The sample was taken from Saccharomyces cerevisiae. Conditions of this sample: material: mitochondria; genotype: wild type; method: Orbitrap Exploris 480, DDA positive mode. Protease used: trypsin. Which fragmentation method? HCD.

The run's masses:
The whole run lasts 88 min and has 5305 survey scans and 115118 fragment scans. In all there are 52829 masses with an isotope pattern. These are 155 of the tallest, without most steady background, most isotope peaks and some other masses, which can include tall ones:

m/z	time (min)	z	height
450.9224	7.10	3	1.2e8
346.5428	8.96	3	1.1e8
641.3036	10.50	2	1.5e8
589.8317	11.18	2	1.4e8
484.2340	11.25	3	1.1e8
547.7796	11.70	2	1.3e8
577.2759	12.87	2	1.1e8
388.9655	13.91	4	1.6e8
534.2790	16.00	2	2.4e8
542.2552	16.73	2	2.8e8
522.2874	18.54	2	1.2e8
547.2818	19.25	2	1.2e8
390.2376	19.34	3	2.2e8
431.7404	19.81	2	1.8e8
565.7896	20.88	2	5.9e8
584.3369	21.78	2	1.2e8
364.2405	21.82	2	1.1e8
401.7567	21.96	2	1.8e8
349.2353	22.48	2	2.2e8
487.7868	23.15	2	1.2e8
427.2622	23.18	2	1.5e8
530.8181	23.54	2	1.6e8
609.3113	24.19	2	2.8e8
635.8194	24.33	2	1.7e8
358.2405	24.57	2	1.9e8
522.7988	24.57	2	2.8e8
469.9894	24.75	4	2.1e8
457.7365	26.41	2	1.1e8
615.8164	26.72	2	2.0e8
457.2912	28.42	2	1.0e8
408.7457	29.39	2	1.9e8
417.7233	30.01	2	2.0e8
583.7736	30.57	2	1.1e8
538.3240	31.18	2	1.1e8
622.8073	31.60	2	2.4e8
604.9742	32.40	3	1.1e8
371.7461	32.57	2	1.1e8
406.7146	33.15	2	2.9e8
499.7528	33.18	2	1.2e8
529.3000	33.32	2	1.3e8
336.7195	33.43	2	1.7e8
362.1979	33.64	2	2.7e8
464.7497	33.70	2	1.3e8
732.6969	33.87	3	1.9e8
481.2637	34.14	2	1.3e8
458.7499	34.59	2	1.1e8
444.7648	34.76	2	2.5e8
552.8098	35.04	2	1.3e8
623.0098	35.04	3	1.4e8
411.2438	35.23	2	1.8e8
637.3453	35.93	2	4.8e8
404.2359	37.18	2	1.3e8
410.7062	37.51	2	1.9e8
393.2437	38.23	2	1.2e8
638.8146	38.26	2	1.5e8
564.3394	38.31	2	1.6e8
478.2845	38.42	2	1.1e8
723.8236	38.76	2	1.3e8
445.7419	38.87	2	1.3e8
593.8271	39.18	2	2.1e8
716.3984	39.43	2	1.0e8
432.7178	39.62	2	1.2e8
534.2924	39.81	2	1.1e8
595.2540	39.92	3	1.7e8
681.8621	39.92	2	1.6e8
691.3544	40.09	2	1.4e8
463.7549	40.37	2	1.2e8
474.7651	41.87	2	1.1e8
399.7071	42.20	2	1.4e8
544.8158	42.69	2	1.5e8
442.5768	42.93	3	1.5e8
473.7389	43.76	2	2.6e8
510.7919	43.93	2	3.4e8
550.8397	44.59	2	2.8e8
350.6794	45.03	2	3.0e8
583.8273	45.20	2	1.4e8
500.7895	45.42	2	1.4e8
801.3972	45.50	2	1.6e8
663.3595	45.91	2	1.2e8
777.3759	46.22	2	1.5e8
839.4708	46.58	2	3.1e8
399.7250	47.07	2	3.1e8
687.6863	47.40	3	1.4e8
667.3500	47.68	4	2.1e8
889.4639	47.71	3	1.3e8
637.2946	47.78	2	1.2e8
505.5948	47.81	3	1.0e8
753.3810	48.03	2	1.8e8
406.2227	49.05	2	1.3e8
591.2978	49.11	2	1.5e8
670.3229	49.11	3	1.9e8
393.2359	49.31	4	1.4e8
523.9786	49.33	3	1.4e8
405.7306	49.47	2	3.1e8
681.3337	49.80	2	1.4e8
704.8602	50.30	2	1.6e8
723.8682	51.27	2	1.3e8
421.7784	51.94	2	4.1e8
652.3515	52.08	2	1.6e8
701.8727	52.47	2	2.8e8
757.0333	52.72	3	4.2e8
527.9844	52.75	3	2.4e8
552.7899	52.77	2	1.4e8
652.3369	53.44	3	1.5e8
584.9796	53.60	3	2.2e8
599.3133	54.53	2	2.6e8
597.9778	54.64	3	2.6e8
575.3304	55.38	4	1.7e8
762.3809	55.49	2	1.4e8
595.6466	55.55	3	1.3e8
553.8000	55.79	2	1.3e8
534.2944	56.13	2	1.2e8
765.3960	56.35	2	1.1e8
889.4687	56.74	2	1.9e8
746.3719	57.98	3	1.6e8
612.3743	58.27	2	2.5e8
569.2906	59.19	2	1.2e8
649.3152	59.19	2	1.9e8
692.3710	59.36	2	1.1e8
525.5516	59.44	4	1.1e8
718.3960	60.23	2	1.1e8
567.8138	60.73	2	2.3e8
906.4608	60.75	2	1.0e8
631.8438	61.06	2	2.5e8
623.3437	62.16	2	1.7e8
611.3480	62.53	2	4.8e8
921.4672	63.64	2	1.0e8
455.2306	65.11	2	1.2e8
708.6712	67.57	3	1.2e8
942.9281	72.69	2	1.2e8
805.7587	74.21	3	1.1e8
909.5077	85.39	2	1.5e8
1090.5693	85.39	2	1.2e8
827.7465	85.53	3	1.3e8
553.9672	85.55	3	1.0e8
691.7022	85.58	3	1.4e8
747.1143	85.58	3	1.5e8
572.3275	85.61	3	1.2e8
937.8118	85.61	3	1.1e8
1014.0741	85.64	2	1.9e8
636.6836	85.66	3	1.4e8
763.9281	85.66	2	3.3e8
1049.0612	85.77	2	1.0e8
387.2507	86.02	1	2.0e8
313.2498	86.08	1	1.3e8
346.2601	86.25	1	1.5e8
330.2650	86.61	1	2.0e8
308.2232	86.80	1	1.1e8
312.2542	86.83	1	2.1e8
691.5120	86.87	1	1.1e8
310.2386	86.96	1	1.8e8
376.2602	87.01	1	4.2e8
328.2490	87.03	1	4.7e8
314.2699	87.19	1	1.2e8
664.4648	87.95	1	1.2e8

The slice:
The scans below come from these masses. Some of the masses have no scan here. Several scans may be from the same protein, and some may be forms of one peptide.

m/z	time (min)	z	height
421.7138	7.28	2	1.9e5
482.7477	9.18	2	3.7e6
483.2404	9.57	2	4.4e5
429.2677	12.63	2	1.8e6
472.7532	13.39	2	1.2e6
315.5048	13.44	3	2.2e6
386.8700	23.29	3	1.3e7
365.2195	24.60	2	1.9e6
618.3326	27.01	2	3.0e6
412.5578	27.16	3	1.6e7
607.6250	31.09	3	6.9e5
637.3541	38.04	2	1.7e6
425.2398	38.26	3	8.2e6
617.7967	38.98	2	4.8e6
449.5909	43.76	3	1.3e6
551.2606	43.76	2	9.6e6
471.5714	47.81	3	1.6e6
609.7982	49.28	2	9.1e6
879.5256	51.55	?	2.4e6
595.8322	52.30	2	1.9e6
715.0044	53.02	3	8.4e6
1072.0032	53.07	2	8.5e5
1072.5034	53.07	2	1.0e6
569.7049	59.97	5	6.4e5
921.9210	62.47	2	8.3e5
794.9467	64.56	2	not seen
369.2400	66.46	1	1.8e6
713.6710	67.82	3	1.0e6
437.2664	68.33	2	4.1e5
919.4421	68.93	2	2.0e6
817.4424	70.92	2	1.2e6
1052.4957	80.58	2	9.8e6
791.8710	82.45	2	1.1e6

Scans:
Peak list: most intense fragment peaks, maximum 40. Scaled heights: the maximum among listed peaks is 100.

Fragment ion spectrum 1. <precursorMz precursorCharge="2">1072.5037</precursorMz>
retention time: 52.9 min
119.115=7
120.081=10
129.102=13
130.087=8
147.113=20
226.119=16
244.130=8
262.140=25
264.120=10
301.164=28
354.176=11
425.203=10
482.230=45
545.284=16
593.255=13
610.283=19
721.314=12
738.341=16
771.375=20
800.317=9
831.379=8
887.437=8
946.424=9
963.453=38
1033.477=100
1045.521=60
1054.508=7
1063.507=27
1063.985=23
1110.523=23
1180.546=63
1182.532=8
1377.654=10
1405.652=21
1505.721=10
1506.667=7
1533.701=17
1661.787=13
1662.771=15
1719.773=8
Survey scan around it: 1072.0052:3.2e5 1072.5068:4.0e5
Leading candidate: SGRPFPEFDFPQQQGYDK picked at isotope +1
Probability: 99%
Close rivals: none close
Peak labels: 120.081 is imm F, 129.102 is y1-H2O, 130.087 is y1-NH3, 147.113 is y1, 226.119 is internal PQ, 244.130 is y2-H2O, 262.140 is y2, 301.164 is b3, 354.176 is internal PQQ, 425.203 is y3, 482.230 is y4, 545.284 is b5, 593.255 is y5-NH3, 610.283 is y5, 721.314 is y6-NH3, 738.341 is y6, 771.375 is b7, 831.379 is b14²⁺, 946.424 is y8-NH3, 963.453 is y8, 1033.477 is b9, 1110.523 is y9, 1180.546 is b10, 1377.654 is a12, 1405.652 is b12, 1505.721 is a13, 1533.701 is b13, 1661.787 is b14

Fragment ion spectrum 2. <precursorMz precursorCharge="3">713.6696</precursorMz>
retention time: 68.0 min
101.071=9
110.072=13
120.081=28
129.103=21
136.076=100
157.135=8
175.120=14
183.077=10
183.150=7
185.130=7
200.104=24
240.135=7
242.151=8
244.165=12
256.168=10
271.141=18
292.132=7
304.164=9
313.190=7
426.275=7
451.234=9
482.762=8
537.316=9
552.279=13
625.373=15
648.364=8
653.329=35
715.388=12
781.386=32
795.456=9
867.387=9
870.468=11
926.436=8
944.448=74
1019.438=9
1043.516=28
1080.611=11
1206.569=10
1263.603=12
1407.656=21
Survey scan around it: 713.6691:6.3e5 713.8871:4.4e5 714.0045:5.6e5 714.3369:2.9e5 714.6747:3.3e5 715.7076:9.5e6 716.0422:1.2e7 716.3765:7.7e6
Leading candidate: INDFHDEFYYFFEKPK
Probability: 60%
Close rivals: something else (prob. 40%)
Peak labels: 110.072 is imm H, 120.081 is imm F, 129.103 is y1-H2O, 136.076 is imm Y, 242.151 is y4-H2O²⁺, 244.165 is y2, 552.279 is y8-H2O²⁺, 648.364 is y5, 795.456 is y6

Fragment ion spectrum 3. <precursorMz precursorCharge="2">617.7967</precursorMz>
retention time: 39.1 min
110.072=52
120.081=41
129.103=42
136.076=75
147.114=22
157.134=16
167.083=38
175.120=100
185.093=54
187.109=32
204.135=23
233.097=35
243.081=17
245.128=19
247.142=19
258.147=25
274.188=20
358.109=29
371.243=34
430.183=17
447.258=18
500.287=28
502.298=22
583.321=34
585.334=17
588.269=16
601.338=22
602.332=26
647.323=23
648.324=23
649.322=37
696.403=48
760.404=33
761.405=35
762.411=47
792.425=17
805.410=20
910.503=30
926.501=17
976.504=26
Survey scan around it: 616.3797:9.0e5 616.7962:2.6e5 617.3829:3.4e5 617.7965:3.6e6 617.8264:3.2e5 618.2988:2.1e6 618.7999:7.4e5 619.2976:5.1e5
Leading candidate: EMDVLM[Oxidation]EPVR
Probability: 99%
Close rivals: none close
Peak labels: 175.120 is y1, 233.097 is a2, 243.081 is b2-H2O, 274.188 is y2, 358.109 is b3-H2O, 371.243 is y3, 500.287 is y4, 583.321 is y5-CH4SO, 588.269 is b5, 647.323 is y5, 696.403 is y6-CH4SO, 760.404 is y6, 910.503 is y8-CH4SO

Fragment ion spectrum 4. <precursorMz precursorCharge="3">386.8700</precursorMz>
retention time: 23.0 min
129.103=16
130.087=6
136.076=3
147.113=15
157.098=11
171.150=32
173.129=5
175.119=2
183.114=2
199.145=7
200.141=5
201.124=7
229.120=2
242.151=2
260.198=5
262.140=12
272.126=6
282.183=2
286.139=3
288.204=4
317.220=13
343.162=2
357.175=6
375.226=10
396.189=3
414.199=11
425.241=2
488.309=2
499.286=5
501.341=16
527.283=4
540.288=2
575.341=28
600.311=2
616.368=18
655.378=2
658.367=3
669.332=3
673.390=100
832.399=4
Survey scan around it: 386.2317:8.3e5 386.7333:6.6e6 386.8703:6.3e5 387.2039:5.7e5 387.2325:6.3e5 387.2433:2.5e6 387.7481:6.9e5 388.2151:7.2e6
Leading candidate: VNIYEHDLR
Probability: 90%
Close rivals: none close
Peak labels: 136.076 is imm Y, 175.119 is y1, 288.204 is y2, 540.288 is y4, 669.332 is y5, 832.399 is y6

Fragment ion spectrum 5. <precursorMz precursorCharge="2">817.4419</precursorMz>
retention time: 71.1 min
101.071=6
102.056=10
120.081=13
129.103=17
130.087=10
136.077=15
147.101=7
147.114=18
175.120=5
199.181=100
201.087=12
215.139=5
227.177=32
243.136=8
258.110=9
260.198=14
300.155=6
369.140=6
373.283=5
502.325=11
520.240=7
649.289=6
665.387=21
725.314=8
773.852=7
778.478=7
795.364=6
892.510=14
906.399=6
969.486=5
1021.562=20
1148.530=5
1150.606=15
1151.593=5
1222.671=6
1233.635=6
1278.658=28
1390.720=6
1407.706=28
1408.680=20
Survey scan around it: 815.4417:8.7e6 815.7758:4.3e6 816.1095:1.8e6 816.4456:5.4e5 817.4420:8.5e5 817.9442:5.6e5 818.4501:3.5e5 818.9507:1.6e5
Leading candidate: LIEGAEENIYEILK
Probability: 99%
Close rivals: none close
Peak labels: 102.056 is imm E, 129.103 is y1-H2O, 130.087 is y1-NH3, 136.077 is imm Y, 147.114 is y1, 199.181 is a2, 201.087 is internal AE, 215.139 is internal IE-CO, 227.177 is b2, 243.136 is internal IE, 258.110 is internal EGA, 260.198 is y2, 300.155 is internal IEG, 373.283 is y3, 502.325 is y4, 520.240 is internal ENIY, 665.387 is y5, 778.478 is y6, 892.510 is y7, 969.486 is b9, 1021.562 is y8, 1150.606 is y9, 1278.658 is y11, 1407.706 is y12

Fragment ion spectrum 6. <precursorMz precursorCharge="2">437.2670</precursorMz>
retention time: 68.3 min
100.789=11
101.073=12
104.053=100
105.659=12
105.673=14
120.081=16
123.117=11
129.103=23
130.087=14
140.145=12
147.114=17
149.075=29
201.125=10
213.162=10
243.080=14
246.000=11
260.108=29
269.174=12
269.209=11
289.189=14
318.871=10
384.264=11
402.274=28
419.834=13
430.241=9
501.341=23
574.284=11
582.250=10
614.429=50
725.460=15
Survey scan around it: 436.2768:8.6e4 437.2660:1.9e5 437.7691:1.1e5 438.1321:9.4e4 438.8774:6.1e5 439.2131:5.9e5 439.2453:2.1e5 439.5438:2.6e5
Leading candidate: MQLVLAAK
Probability: 99%
Close rivals: none close
Peak labels: 101.073 is imm Q, 104.053 is imm M, 129.103 is y1-H2O, 130.087 is y1-NH3, 147.114 is y1, 201.125 is y2-NH3, 213.162 is internal LV, 243.080 is b2-NH3, 260.108 is b2, 289.189 is y3, 384.264 is y4-H2O, 402.274 is y4, 501.341 is y5, 614.429 is y6, 725.460 is y7-NH3

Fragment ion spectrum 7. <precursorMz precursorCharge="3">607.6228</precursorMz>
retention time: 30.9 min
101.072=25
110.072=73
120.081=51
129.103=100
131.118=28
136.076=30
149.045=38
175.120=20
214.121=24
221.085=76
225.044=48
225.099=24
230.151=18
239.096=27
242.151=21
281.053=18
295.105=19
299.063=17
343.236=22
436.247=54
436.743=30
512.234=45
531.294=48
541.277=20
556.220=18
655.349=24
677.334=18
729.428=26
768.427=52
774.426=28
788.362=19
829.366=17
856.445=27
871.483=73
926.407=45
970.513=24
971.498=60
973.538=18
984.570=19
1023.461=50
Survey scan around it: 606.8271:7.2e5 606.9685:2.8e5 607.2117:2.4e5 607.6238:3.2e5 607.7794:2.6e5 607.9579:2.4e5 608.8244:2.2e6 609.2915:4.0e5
Leading candidate: HSAMELKPPSMASYDR picked at isotope +1
Probability: 90%
Close rivals: none close
Peak labels: 110.072 is imm H, 136.076 is imm Y, 175.120 is y1, 225.099 is b2, 512.234 is y9²⁺, 556.220 is b5, 926.407 is y8, 1023.461 is y9

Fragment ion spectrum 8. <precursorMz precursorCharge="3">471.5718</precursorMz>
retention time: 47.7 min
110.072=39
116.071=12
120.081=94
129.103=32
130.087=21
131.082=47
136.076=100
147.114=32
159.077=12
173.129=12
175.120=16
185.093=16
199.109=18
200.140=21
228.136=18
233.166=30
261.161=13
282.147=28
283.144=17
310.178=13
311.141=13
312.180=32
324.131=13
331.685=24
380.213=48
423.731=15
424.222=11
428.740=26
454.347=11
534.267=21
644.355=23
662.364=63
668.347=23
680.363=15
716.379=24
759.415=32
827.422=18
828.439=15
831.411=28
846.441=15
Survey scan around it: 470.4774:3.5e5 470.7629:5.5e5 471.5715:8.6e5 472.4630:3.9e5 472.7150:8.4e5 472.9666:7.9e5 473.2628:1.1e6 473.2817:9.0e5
Leading candidate: SAYFLYLQDHR
Probability: 60%
Close rivals: something else (prob. 40%)
Peak labels: 110.072 is imm H, 120.081 is imm F, 131.082 is a2, 136.076 is imm Y, 159.077 is b2, 175.120 is y1, 312.180 is y2, 424.222 is internal YFL, 668.347 is y5, 831.411 is y6

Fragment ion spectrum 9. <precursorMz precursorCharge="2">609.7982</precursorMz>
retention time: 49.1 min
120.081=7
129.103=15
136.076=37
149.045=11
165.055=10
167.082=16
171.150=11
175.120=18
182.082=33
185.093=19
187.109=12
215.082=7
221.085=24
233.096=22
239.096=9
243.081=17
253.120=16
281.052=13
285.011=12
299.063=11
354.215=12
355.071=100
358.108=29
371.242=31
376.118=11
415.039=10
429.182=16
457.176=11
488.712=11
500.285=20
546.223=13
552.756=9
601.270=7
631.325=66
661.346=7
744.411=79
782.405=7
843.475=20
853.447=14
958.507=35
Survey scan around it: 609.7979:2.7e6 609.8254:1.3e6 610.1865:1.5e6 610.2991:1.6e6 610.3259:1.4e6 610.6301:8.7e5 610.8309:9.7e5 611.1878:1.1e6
Relative to scan 3, the neutral mass is about 16.00 Da lighter. Recurring here: that scan's y1, y3 and y4. Shifted by that mass: that scan's y5 to 631.325, y6 to 744.411.
Leading candidate: EMDVLMEPVR
Probability: 99%
Close rivals: none close
Peak labels: 175.120 is y1, 233.096 is a2, 243.081 is b2-H2O, 354.215 is y3-NH3, 358.108 is b3-H2O, 371.242 is y3, 376.118 is b3, 457.176 is b4-H2O, 500.285 is y4, 631.325 is y5, 744.411 is y6, 843.475 is y7, 958.507 is y8

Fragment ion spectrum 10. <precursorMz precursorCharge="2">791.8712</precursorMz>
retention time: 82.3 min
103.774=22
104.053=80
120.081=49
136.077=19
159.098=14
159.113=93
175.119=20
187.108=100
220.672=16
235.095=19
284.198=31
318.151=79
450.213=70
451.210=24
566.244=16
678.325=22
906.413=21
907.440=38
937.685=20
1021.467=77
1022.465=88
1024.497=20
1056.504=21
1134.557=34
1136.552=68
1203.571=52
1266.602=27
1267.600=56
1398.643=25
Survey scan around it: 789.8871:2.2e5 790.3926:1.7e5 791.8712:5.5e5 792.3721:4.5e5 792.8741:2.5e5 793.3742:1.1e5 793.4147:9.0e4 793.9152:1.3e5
Leading candidate: SVMMIDDLLDSGMR
Probability: 99%
Close rivals: none close
Peak labels: 104.053 is imm M, 159.113 is a2, 175.119 is y1, 187.108 is b2, 318.151 is b3, 450.213 is y4, 678.325 is y6, 1021.467 is y9, 1022.465 is y9+i, 1134.557 is y10

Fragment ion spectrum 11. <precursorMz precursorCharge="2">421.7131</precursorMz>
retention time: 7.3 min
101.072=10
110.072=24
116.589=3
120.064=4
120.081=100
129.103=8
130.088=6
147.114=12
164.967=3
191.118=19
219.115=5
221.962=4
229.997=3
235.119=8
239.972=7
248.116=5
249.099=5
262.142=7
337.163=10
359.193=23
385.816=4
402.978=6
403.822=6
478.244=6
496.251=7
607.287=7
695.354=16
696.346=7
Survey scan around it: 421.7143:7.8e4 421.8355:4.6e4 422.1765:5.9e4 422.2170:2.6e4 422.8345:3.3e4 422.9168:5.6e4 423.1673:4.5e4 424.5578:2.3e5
Leading candidate: FAQHPDK
Probability: 99%
Close rivals: none close
Peak labels: 101.072 is imm Q, 110.072 is imm H, 120.081 is imm F, 129.103 is y1-H2O, 130.088 is y1-NH3, 147.114 is y1, 191.118 is a2, 219.115 is b2, 235.119 is internal HP, 262.142 is y2, 337.163 is internal AQH, 359.193 is y3, 478.244 is y4-H2O, 496.251 is y4, 607.287 is y5-NH3, 695.354 is y6

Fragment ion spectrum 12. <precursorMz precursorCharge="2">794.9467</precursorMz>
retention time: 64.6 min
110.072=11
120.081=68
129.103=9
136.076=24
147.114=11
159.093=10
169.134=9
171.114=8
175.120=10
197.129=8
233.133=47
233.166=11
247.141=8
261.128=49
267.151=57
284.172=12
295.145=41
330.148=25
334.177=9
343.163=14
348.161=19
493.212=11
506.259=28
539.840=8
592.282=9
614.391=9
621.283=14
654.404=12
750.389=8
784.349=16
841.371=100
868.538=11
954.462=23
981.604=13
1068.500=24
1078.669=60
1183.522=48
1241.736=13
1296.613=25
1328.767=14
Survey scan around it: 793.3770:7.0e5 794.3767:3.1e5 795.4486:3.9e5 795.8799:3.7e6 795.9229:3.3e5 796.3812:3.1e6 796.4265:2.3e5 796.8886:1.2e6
Leading candidate: M[Oxidation]LSYPITIGSLLHK
Probability: 99%
Close rivals: none close
Peak labels: 110.072 is imm H, 129.103 is y1-H2O, 136.076 is imm Y, 147.114 is y1, 197.129 is b2-CH4SO, 233.133 is a2, 261.128 is b2, 267.151 is y2-NH3, 284.172 is y2, 330.148 is b3-H2O, 348.161 is b3, 493.212 is b4-H2O, 539.840 is y10²⁺, 654.404 is y6, 868.538 is y8, 981.604 is y9, 1078.669 is y10, 1241.736 is y11, 1328.767 is y12

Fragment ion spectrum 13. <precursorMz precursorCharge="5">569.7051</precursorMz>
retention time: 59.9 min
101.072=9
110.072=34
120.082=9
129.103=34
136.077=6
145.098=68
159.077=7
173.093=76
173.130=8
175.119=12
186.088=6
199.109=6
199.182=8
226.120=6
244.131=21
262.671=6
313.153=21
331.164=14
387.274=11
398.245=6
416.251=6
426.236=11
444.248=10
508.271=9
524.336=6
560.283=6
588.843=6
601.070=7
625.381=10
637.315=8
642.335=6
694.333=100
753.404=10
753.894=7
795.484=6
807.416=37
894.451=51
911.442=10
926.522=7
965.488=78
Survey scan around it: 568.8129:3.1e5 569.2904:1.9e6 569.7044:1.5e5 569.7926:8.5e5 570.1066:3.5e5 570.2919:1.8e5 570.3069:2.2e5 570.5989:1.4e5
Leading candidate: SDKLPTYHLANVVDDHLMGITHVIR
Probability: 90%
Close rivals: none close
Peak labels: 110.072 is imm H, 136.077 is imm Y, 175.119 is y1, 262.671 is y4²⁺, 313.153 is b3-H2O, 331.164 is b3, 387.274 is y3, 398.245 is y7²⁺, 416.251 is a4, 426.236 is b4-H2O, 444.248 is b4, 524.336 is y4, 588.843 is y10²⁺, 625.381 is y5, 753.404 is y13²⁺, 795.484 is y7, 894.451 is b16-H2O²⁺, 926.522 is y8

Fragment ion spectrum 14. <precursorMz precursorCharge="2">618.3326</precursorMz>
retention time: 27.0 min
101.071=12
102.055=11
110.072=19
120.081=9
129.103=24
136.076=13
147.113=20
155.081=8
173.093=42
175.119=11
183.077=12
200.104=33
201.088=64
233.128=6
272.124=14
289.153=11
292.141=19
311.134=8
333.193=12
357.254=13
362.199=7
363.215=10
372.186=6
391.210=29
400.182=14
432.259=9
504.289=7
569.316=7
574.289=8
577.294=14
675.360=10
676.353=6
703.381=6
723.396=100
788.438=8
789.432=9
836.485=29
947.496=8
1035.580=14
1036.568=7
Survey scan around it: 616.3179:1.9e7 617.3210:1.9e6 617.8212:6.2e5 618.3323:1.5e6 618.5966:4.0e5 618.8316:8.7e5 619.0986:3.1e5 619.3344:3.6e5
Leading candidate: AEAQLPGHVWK
Probability: 99%
Close rivals: none close
Peak labels: 101.071 is imm Q, 102.055 is imm E, 110.072 is imm H, 129.103 is y1-H2O, 147.113 is y1, 155.081 is internal PG, 173.093 is a2, 183.077 is b2-H2O, 200.104 is internal AQ, 201.088 is b2, 272.124 is b3, 292.141 is internal PGH, 333.193 is y2, 362.199 is y6²⁺, 372.186 is a4, 391.210 is internal PGHV, 400.182 is b4, 432.259 is y3, 569.316 is y4, 574.289 is y10-NH3²⁺, 723.396 is y6, 836.485 is y7, 947.496 is y8-NH3, 1035.580 is y9

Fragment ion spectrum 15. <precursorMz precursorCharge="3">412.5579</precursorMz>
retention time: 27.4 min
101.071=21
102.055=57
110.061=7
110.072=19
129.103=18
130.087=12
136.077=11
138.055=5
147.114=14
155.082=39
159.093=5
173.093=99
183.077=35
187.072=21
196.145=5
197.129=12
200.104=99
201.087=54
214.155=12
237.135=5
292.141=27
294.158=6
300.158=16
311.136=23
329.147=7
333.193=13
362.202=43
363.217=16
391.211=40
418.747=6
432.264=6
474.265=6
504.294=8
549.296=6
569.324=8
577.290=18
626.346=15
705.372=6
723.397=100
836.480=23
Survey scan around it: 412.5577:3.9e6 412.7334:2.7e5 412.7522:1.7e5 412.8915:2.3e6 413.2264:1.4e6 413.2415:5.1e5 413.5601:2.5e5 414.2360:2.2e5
Same neutral mass as scan 14, in a different charge state and at about the same time. Recurring here: that scan's b2, y1, y2, y3, y4, y6, y6²⁺ and y7.
Leading candidate: AEAQLPGHVWK
Probability: 99%
Close rivals: none close
Peak labels: 101.071 is imm Q, 102.055 is imm E, 110.072 is imm H, 129.103 is y1-H2O, 130.087 is y1-NH3, 147.114 is y1, 155.082 is internal PG, 159.093 is imm W, 173.093 is a2, 183.077 is b2-H2O, 200.104 is internal AQ, 201.087 is b2, 237.135 is internal HV, 292.141 is internal PGH, 294.158 is internal GHV, 311.136 is internal EAQ-H2O, 329.147 is internal EAQ, 333.193 is y2, 362.202 is y6²⁺, 391.211 is internal PGHV, 418.747 is y7²⁺, 432.264 is y3, 474.265 is y8-NH3²⁺, 569.324 is y4, 577.290 is internal PGHVW, 626.346 is y5, 723.397 is y6, 836.480 is y7

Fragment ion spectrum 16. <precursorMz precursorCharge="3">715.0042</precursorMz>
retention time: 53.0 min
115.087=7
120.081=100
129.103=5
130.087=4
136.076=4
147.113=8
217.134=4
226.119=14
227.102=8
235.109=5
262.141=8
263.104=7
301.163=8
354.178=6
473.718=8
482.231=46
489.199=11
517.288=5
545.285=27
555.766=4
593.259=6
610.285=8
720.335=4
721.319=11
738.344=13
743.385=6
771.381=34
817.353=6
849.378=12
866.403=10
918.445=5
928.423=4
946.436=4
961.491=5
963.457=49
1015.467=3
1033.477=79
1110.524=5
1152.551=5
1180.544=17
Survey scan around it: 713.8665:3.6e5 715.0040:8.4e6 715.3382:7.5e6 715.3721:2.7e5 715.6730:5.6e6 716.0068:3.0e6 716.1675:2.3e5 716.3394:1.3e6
Leading candidate: SGRPFPEFDFPQQQGYDK
Probability: 99%
Close rivals: none close
Peak labels: 120.081 is imm F, 129.103 is y1-H2O, 130.087 is y1-NH3, 136.076 is imm Y, 147.113 is y1, 226.119 is internal PQ, 227.102 is internal PE, 235.109 is internal FD-CO, 262.141 is y2, 263.104 is internal FD, 301.163 is b3, 354.178 is internal PQQ, 473.718 is y8-NH3²⁺, 489.199 is internal PEFD, 517.288 is a5, 545.285 is b5, 555.766 is y9²⁺, 593.259 is y5-NH3, 610.285 is y5, 720.335 is y6-H2O, 721.319 is y6-NH3, 738.344 is y6, 743.385 is a7, 771.381 is b7, 849.378 is y7-NH3, 866.403 is y7, 918.445 is b8, 946.436 is y8-NH3, 963.457 is y8, 1015.467 is b9-H2O, 1033.477 is b9, 1110.524 is y9, 1152.551 is a10, 1180.544 is b10

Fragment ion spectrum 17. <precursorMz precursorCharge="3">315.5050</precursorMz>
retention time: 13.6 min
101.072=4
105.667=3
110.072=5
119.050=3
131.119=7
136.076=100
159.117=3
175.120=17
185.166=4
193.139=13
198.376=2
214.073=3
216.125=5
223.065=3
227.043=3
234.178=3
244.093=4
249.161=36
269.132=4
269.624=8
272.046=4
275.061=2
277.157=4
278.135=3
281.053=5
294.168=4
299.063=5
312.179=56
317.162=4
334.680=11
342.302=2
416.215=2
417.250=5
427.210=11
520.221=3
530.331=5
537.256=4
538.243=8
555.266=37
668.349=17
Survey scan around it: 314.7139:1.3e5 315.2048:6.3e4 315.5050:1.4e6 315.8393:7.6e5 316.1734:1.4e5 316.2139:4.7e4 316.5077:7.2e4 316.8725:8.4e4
Leading candidate: LYLQDHR
Probability: 99%
Close rivals: none close
Peak labels: 101.072 is imm Q, 110.072 is imm H, 136.076 is imm Y, 175.120 is y1, 244.093 is internal QD, 249.161 is a2, 269.132 is y4-H2O²⁺, 269.624 is y4-NH3²⁺, 277.157 is b2, 278.135 is y4²⁺, 294.168 is y2-H2O, 312.179 is y2, 334.680 is y5²⁺, 416.215 is y6²⁺, 427.210 is y3, 537.256 is y4-H2O, 538.243 is y4-NH3, 555.266 is y4, 668.349 is y5

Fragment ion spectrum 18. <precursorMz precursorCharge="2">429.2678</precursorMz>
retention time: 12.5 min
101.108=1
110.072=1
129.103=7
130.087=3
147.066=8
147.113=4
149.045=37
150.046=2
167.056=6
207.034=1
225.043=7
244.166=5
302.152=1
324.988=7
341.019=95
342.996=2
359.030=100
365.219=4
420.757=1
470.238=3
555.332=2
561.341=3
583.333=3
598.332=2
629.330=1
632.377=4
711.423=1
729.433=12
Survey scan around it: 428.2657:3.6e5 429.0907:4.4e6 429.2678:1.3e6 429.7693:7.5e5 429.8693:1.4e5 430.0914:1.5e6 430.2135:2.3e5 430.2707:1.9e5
Leading candidate: KPAGPFIK
Probability: 90%
Close rivals: none close
Peak labels: 101.108 is a1, 129.103 is y1-H2O, 130.087 is y1-NH3, 147.113 is y1, 365.219 is y7²⁺, 420.757 is precursor-NH3²⁺, 561.341 is y5, 598.332 is b6, 632.377 is y6, 711.423 is b7, 729.433 is y7

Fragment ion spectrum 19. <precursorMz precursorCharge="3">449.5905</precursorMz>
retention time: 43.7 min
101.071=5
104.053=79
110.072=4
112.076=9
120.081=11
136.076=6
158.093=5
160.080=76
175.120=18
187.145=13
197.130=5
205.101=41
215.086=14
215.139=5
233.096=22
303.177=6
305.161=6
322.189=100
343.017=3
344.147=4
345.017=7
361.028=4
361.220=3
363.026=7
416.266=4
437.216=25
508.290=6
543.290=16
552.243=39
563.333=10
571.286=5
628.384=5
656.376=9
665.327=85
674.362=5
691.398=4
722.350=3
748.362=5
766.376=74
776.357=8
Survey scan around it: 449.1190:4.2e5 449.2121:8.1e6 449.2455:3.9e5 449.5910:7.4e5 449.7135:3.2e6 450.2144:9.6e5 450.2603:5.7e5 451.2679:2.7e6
Leading candidate: RLSEGLQFLQR
Probability: 90%
Close rivals: none close
Peak labels: 101.071 is imm Q, 120.081 is imm F, 158.093 is y1-NH3, 175.120 is y1, 303.177 is y2, 416.266 is y3, 543.290 is b5, 563.333 is y4, 628.384 is a6, 656.376 is b6, 674.362 is y5-NH3, 691.398 is y5

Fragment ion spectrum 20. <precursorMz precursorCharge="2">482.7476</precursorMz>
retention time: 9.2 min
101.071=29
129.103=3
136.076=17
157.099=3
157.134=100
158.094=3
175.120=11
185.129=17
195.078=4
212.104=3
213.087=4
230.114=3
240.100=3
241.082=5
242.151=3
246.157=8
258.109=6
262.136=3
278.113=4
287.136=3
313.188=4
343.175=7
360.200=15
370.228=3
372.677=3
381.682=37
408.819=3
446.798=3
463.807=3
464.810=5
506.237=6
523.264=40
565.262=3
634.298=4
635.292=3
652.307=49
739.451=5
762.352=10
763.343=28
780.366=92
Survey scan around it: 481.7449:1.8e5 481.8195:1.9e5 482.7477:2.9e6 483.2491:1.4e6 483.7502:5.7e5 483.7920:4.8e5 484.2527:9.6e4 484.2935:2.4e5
Leading candidate: AIQEYNAR
Probability: 99%
Close rivals: none close
Peak labels: 101.071 is imm Q, 136.076 is imm Y, 157.134 is a2, 158.094 is y1-NH3, 175.120 is y1, 185.129 is b2, 230.114 is internal QE-CO, 240.100 is internal QE-H2O, 242.151 is internal IQ, 246.157 is y2, 258.109 is internal QE, 262.136 is y4²⁺, 278.113 is internal YN, 313.188 is b3, 343.175 is y3-NH3, 360.200 is y3, 381.682 is y6-H2O²⁺, 506.237 is y4-NH3, 523.264 is y4, 634.298 is y5-H2O, 652.307 is y5, 762.352 is y6-H2O, 763.343 is y6-NH3, 780.366 is y6

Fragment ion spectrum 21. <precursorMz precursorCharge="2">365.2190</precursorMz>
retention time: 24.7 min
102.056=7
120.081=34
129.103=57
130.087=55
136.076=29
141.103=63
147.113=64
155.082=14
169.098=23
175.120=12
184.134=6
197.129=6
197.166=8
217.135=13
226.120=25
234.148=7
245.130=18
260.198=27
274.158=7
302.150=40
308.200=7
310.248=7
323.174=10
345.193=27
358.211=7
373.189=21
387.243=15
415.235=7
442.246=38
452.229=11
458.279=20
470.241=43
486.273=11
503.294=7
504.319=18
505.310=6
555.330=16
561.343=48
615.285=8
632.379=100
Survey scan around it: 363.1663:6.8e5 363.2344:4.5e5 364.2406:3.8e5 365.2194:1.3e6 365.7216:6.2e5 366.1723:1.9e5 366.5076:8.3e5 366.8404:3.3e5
Compared with scan 18, the neutral mass is about 128.10 Da lighter. The peaks in common include scan 18's y1, y5 and y6. Shifted by that mass: scan 18's b6 to 470.241 (b5 here).
Leading candidate: PAGPFIK
Probability: 99%
Close rivals: none close
Peak labels: 120.081 is imm F, 129.103 is y1-H2O, 130.087 is y1-NH3, 141.103 is a2, 147.113 is y1, 155.082 is internal GP, 169.098 is b2, 217.135 is internal PF-CO, 226.120 is b3, 245.130 is internal PF, 260.198 is y2, 302.150 is internal GPF, 323.174 is b4, 358.211 is internal PFI, 373.189 is internal AGPF, 415.235 is internal GPFI, 442.246 is a5, 452.229 is b5-H2O, 470.241 is b5, 504.319 is y4, 561.343 is y5, 632.379 is y6

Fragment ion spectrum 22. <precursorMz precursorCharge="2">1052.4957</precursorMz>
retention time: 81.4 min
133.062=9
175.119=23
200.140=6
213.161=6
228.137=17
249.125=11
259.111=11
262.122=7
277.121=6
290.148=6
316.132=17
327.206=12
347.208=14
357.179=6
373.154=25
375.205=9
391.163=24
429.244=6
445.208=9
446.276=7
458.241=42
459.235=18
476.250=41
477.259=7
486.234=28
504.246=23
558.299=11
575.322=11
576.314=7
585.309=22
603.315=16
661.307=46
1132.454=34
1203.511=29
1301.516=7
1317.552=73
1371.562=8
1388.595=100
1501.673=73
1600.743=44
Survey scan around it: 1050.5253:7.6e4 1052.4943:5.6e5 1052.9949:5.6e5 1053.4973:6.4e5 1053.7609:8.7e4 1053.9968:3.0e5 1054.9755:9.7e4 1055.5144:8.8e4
Leading candidate: unknown

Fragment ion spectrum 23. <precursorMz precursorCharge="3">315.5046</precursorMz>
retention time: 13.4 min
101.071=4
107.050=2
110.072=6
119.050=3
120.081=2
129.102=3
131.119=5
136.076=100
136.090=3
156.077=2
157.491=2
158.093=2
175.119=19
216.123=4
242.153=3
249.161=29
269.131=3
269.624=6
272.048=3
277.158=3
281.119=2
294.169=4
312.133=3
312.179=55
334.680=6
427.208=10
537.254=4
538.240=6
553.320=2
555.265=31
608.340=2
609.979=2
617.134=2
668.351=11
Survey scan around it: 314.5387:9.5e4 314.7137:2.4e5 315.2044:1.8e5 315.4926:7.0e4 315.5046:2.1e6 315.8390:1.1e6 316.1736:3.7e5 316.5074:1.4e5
The same precursor as scan 17 and at about the same time. Shared peaks include that scan's b2, y1, y2, y3, y4, y5 and y5²⁺.
Leading candidate: LYLQDHR
Probability: 99%
Close rivals: none close
Peak labels: 101.071 is imm Q, 110.072 is imm H, 136.076 is imm Y, 158.093 is y1-NH3, 175.119 is y1, 242.153 is internal LQ, 249.161 is a2, 269.131 is y4-H2O²⁺, 269.624 is y4-NH3²⁺, 277.158 is b2, 294.169 is y2-H2O, 312.179 is y2, 334.680 is y5²⁺, 427.208 is y3, 537.254 is y4-H2O, 538.240 is y4-NH3, 555.265 is y4, 668.351 is y5

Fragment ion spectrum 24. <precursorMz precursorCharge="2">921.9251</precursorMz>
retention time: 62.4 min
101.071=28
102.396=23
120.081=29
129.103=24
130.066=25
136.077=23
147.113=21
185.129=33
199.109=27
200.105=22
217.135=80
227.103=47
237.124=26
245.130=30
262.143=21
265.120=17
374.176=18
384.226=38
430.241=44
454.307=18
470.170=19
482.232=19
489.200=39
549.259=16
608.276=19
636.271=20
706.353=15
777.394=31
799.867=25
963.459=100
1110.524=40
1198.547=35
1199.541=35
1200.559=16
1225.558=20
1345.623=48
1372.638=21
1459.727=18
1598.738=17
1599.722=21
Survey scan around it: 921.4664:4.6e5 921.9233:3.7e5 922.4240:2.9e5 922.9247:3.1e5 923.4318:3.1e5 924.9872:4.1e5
Relative to scan 16, the neutral mass is about 300.16 Da lighter. The peaks in common include scan 16's y1, y2, y8 and y9. Moved by the same mass: that scan's b5 to 245.130 (b2 here).
Leading candidate: PFPEFDFPQQQGYDK
Probability: 99%
Close rivals: none close
Peak labels: 101.071 is imm Q, 120.081 is imm F, 129.103 is y1-H2O, 136.077 is imm Y, 147.113 is y1, 217.135 is a2, 245.130 is b2, 262.143 is y2, 374.176 is internal FPE, 482.232 is y4, 489.200 is internal PEFD, 636.271 is internal PEFDF, 799.867 is y13²⁺, 963.459 is y8, 1110.524 is y9, 1225.558 is y10, 1372.638 is y11, 1598.738 is y13

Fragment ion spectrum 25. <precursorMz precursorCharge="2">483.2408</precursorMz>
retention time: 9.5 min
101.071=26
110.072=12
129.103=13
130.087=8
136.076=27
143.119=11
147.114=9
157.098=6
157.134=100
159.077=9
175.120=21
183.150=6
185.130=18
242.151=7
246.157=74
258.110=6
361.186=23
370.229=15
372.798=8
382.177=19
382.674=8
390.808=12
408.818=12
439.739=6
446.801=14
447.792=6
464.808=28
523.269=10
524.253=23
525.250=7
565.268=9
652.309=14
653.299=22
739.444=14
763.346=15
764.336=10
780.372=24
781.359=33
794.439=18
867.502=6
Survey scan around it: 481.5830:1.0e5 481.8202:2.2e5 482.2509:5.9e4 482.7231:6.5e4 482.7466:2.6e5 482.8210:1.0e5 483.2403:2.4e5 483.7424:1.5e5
Compared with scan 20, this peptide measures about 0.99 Da heavier. The peaks in common include scan 20's b2, y1 and y2. Shifted by that mass: scan 20's y3 to 361.186, y4 to 524.253, y5 to 653.299, y6 to 781.359.
Leading candidate: AIQEYN[Deamidated]AR
Probability: 99%
Close rivals: none close
Peak labels: 101.071 is imm Q, 136.076 is imm Y, 157.134 is a2, 175.120 is y1, 185.130 is b2, 242.151 is internal IQ, 246.157 is y2, 258.110 is internal QE, 361.186 is y3, 382.177 is y6-H2O²⁺, 382.674 is y6-NH3²⁺, 524.253 is y4, 653.299 is y5, 763.346 is y6-H2O, 764.336 is y6-NH3, 781.359 is y6

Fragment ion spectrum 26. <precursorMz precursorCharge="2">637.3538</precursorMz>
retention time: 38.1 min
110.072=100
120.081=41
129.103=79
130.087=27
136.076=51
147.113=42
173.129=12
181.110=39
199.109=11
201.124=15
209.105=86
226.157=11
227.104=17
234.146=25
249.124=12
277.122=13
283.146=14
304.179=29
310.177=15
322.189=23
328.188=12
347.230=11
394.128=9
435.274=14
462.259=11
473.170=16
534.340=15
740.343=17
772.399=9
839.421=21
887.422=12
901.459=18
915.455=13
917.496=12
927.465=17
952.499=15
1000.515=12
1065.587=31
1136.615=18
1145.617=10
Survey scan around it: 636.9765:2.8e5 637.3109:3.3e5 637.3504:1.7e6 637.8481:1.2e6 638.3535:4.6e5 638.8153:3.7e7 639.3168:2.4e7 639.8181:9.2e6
Leading candidate: KDLTDDINLVK
Probability: 90%
Close rivals: none close
Peak labels: 129.103 is y1-H2O, 130.087 is y1-NH3, 147.113 is y1, 227.104 is b2-NH3, 915.455 is b8, 917.496 is y8, 1145.617 is y10
Probable co-eluting peptide: HALIVYDDLSK (2+), giving 209.105 is b2, 234.146 is y2, 322.189 is b3, 347.230 is y3, 435.274 is b4, 462.259 is y4, 534.340 is b5, 740.343 is y6, 952.499 is y8, 1065.587 is y9, 1136.615 is y10

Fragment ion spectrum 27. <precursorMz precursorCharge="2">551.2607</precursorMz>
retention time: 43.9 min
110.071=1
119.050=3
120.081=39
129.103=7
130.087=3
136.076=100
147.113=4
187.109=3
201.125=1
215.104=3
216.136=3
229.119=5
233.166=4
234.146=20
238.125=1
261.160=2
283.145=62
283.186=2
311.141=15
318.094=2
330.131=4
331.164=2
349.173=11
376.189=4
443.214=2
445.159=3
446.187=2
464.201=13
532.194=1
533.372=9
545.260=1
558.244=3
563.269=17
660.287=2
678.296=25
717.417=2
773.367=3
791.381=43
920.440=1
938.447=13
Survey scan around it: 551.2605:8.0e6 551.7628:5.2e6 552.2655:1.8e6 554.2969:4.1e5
Leading candidate: YFLDVDDSK
Probability: 99%
Close rivals: none close
Peak labels: 120.081 is imm F, 129.103 is y1-H2O, 130.087 is y1-NH3, 136.076 is imm Y, 147.113 is y1, 187.109 is internal DV-CO, 201.125 is internal LD-CO, 215.104 is internal DV, 216.136 is y2-H2O, 229.119 is internal LD, 233.166 is internal FL-CO, 234.146 is y2, 261.160 is internal FL, 283.145 is a2, 311.141 is b2, 318.094 is internal DDS, 330.131 is internal DVD, 331.164 is y3-H2O, 349.173 is y3, 376.189 is internal FLD, 443.214 is internal LDVD, 445.159 is internal DVDD, 446.187 is y4-H2O, 464.201 is y4, 545.260 is y5-H2O, 563.269 is y5, 660.287 is y6-H2O, 678.296 is y6, 773.367 is y7-H2O, 791.381 is y7, 920.440 is y8-H2O, 938.447 is y8

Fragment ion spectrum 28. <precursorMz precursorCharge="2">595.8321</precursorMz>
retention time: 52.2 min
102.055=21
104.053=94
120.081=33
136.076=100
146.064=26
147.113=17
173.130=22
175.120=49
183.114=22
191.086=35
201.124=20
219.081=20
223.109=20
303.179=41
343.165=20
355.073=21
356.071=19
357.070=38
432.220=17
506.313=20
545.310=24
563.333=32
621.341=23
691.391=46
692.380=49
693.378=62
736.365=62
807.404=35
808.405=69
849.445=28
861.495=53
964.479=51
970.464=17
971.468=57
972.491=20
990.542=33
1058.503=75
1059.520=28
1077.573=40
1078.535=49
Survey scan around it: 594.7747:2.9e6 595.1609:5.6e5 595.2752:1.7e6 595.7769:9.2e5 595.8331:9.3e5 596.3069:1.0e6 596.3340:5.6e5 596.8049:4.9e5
Against scan 19, the neutral mass is about 156.10 Da lighter. The peaks in common include that scan's y1, y2, y4 and y5.
Leading candidate: LSEGLQFLQR
Probability: 99%
Close rivals: none close
Peak labels: 102.055 is imm E, 120.081 is imm F, 173.130 is a2, 175.120 is y1, 183.114 is b2-H2O, 201.124 is b2, 303.179 is y2, 563.333 is y4, 691.391 is y5, 861.495 is y7, 990.542 is y8, 1077.573 is y9
Probable co-eluting peptide: MSYDFLEQR (2+), giving 219.081 is b2, 432.220 is y3, 545.310 is y4, 692.380 is y5, 807.404 is y6, 970.464 is y7

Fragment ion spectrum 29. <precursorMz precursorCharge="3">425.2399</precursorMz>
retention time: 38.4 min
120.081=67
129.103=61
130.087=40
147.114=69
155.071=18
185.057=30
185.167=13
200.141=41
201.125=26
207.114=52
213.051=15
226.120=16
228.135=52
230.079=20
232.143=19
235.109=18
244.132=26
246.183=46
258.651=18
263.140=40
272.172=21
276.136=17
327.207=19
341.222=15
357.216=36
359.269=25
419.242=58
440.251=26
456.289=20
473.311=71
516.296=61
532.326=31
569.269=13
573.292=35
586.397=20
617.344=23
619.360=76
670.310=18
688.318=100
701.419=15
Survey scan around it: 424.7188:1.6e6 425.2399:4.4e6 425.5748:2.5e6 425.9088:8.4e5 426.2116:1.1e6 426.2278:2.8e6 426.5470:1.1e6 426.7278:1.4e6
Leading candidate: KDLTDDINLVK
Probability: 99%
Close rivals: none close
Peak labels: 129.103 is y1-H2O, 130.087 is y1-NH3, 147.114 is y1, 200.141 is internal IN-CO, 226.120 is b2-H2O, 228.135 is internal IN, 244.132 is b2, 246.183 is y2, 327.207 is internal NLV, 341.222 is internal INL, 357.216 is b3, 359.269 is y3, 419.242 is precursor-H2O³⁺, 440.251 is b4-H2O, 456.289 is y4-NH3, 473.311 is y4, 573.292 is b5, 586.397 is y5, 670.310 is b6-H2O, 688.318 is b6, 701.419 is y6

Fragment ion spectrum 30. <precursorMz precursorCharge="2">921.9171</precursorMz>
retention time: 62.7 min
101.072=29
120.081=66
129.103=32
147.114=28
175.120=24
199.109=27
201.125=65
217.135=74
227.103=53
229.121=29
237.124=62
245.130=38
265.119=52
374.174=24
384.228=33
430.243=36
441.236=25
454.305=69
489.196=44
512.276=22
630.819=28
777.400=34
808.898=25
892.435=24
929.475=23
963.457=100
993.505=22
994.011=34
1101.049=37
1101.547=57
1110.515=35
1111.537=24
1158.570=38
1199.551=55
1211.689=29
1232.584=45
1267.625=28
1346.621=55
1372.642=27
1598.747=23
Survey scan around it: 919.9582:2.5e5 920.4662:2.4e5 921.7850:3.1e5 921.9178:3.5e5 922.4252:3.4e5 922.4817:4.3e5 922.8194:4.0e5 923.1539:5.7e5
The same precursor as scan 24 and at about the same time. Shared peaks include that scan's b2, y1, y8, y9 and y11.
Leading candidate: PFPEFDFPQQQGYDK
Probability: 75%
Close rivals: something else (prob. 25%)
Peak labels: 101.072 is imm Q, 120.081 is imm F, 129.103 is y1-H2O, 147.114 is y1, 217.135 is a2, 245.130 is b2, 374.174 is internal FPE, 963.457 is y8, 1110.515 is y9, 1372.642 is y11

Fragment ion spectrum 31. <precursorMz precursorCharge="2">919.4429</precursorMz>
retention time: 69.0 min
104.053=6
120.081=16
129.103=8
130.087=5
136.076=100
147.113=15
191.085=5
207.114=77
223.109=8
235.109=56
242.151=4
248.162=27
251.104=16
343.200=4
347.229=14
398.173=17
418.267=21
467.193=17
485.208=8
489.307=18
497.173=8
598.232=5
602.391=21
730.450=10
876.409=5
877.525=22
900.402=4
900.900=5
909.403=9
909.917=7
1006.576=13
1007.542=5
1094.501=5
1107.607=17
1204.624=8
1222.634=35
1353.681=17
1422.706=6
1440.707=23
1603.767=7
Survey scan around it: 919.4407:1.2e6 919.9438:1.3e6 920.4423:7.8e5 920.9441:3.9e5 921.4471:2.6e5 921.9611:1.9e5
Leading candidate: SFYSMDTEFQLAAVTK
Probability: 99%
Close rivals: none close
Peak labels: 104.053 is imm M, 120.081 is imm F, 129.103 is y1-H2O, 130.087 is y1-NH3, 136.076 is imm Y, 147.113 is y1, 207.114 is a2, 223.109 is internal YS-CO, 235.109 is b2, 242.151 is internal QL, 248.162 is y2, 251.104 is internal YS, 343.200 is internal AAVT, 347.229 is y3, 398.173 is b3, 418.267 is y4, 467.193 is b4-H2O, 485.208 is b4, 489.307 is y5, 497.173 is internal YSMD, 598.232 is b5-H2O, 602.391 is y6, 730.450 is y7, 877.525 is y8, 1006.576 is y9, 1107.607 is y10, 1204.624 is y11-H2O, 1222.634 is y11, 1353.681 is y12, 1422.706 is y13-H2O, 1440.707 is y13, 1603.767 is y14

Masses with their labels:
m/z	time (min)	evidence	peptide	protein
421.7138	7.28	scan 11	FAQHPDK	ABF2
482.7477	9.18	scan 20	AIQEYNAR	ABF2
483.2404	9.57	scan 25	AIQEYN[Deamidated]AR	ABF2
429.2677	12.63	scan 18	KPAGPFIK	ABF2
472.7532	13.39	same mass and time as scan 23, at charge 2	LYLQDHR	ABF2
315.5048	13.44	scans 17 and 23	LYLQDHR	ABF2
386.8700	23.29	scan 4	VNIYEHDLR	MSS51
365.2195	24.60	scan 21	PAGPFIK	ABF2
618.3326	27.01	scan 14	AEAQLPGHVWK	MSS51
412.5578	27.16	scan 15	AEAQLPGHVWK	MSS51
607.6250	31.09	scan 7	HSAMELKPPSMASYDR picked at isotope +1	MSE1
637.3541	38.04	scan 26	KDLTDDINLVK	MSS51
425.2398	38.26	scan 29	KDLTDDINLVK	MSS51
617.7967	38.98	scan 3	EMDVLM[Oxidation]EPVR	MSS51
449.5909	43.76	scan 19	RLSEGLQFLQR	MSE1
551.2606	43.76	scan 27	YFLDVDDSK	AIM18
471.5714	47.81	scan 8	SAYFLYLQDHR (uncertain)	ABF2, if the peptide is right
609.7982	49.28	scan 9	EMDVLMEPVR	MSS51
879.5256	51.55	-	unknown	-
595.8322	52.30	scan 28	LSEGLQFLQR	MSE1
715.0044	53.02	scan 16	SGRPFPEFDFPQQQGYDK	MSS51
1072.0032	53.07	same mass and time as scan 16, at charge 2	SGRPFPEFDFPQQQGYDK	MSS51
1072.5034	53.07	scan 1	SGRPFPEFDFPQQQGYDK picked at isotope +1	MSS51
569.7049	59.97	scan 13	SDKLPTYHLANVVDDHLMGITHVIR	MSE1
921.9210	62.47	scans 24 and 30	PFPEFDFPQQQGYDK	MSS51
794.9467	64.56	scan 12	M[Oxidation]LSYPITIGSLLHK	MSS51
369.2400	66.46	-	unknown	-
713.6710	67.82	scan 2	INDFHDEFYYFFEKPK (uncertain)	MSE1, if the peptide is right
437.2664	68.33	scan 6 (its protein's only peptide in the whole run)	MQLVLAAK	OLI1 (rests on one peptide)
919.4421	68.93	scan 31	SFYSMDTEFQLAAVTK	MSS51
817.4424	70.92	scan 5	LIEGAEENIYEILK	MSE1
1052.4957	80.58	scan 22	unknown	-
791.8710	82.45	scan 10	SVMMIDDLLDSGMR	AIM18

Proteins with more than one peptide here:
- Scans 1, 3, 4, 9, 12, 14, 15, 16, 24, 26, 29 and 31: 8 peptides of Protein MSS51, mitochondrial (MSS51, P32335). These scans cover residues 128-154, 169-198, 251-261, 372-382 and 388-397 of its 436 residues. Scan 30 may belong here too.
- Scans 5, 7, 13, 19 and 28: 5 peptides of Glutamate--tRNA ligase, mitochondrial (MSE1, P48525). These scans cover residues 91-104, 152-167, 229-253 and 523-533 of its 536 residues. Scan 2 may belong here too.
- Scans 10 and 27: 2 peptides of Altered inheritance of mitochondria protein 18, mitochondrial (AIM18, P38884). These scans cover residues 159-167 and 184-197 of its 321 residues.
- Scans 11, 17, 18, 20, 21, 23 and 25: 5 peptides of ARS-binding factor 2, mitochondrial (ABF2, Q02486). These scans cover residues 52-58, 118-125, 135-141 and 172-179 of its 183 residues. Scan 8 may belong here too.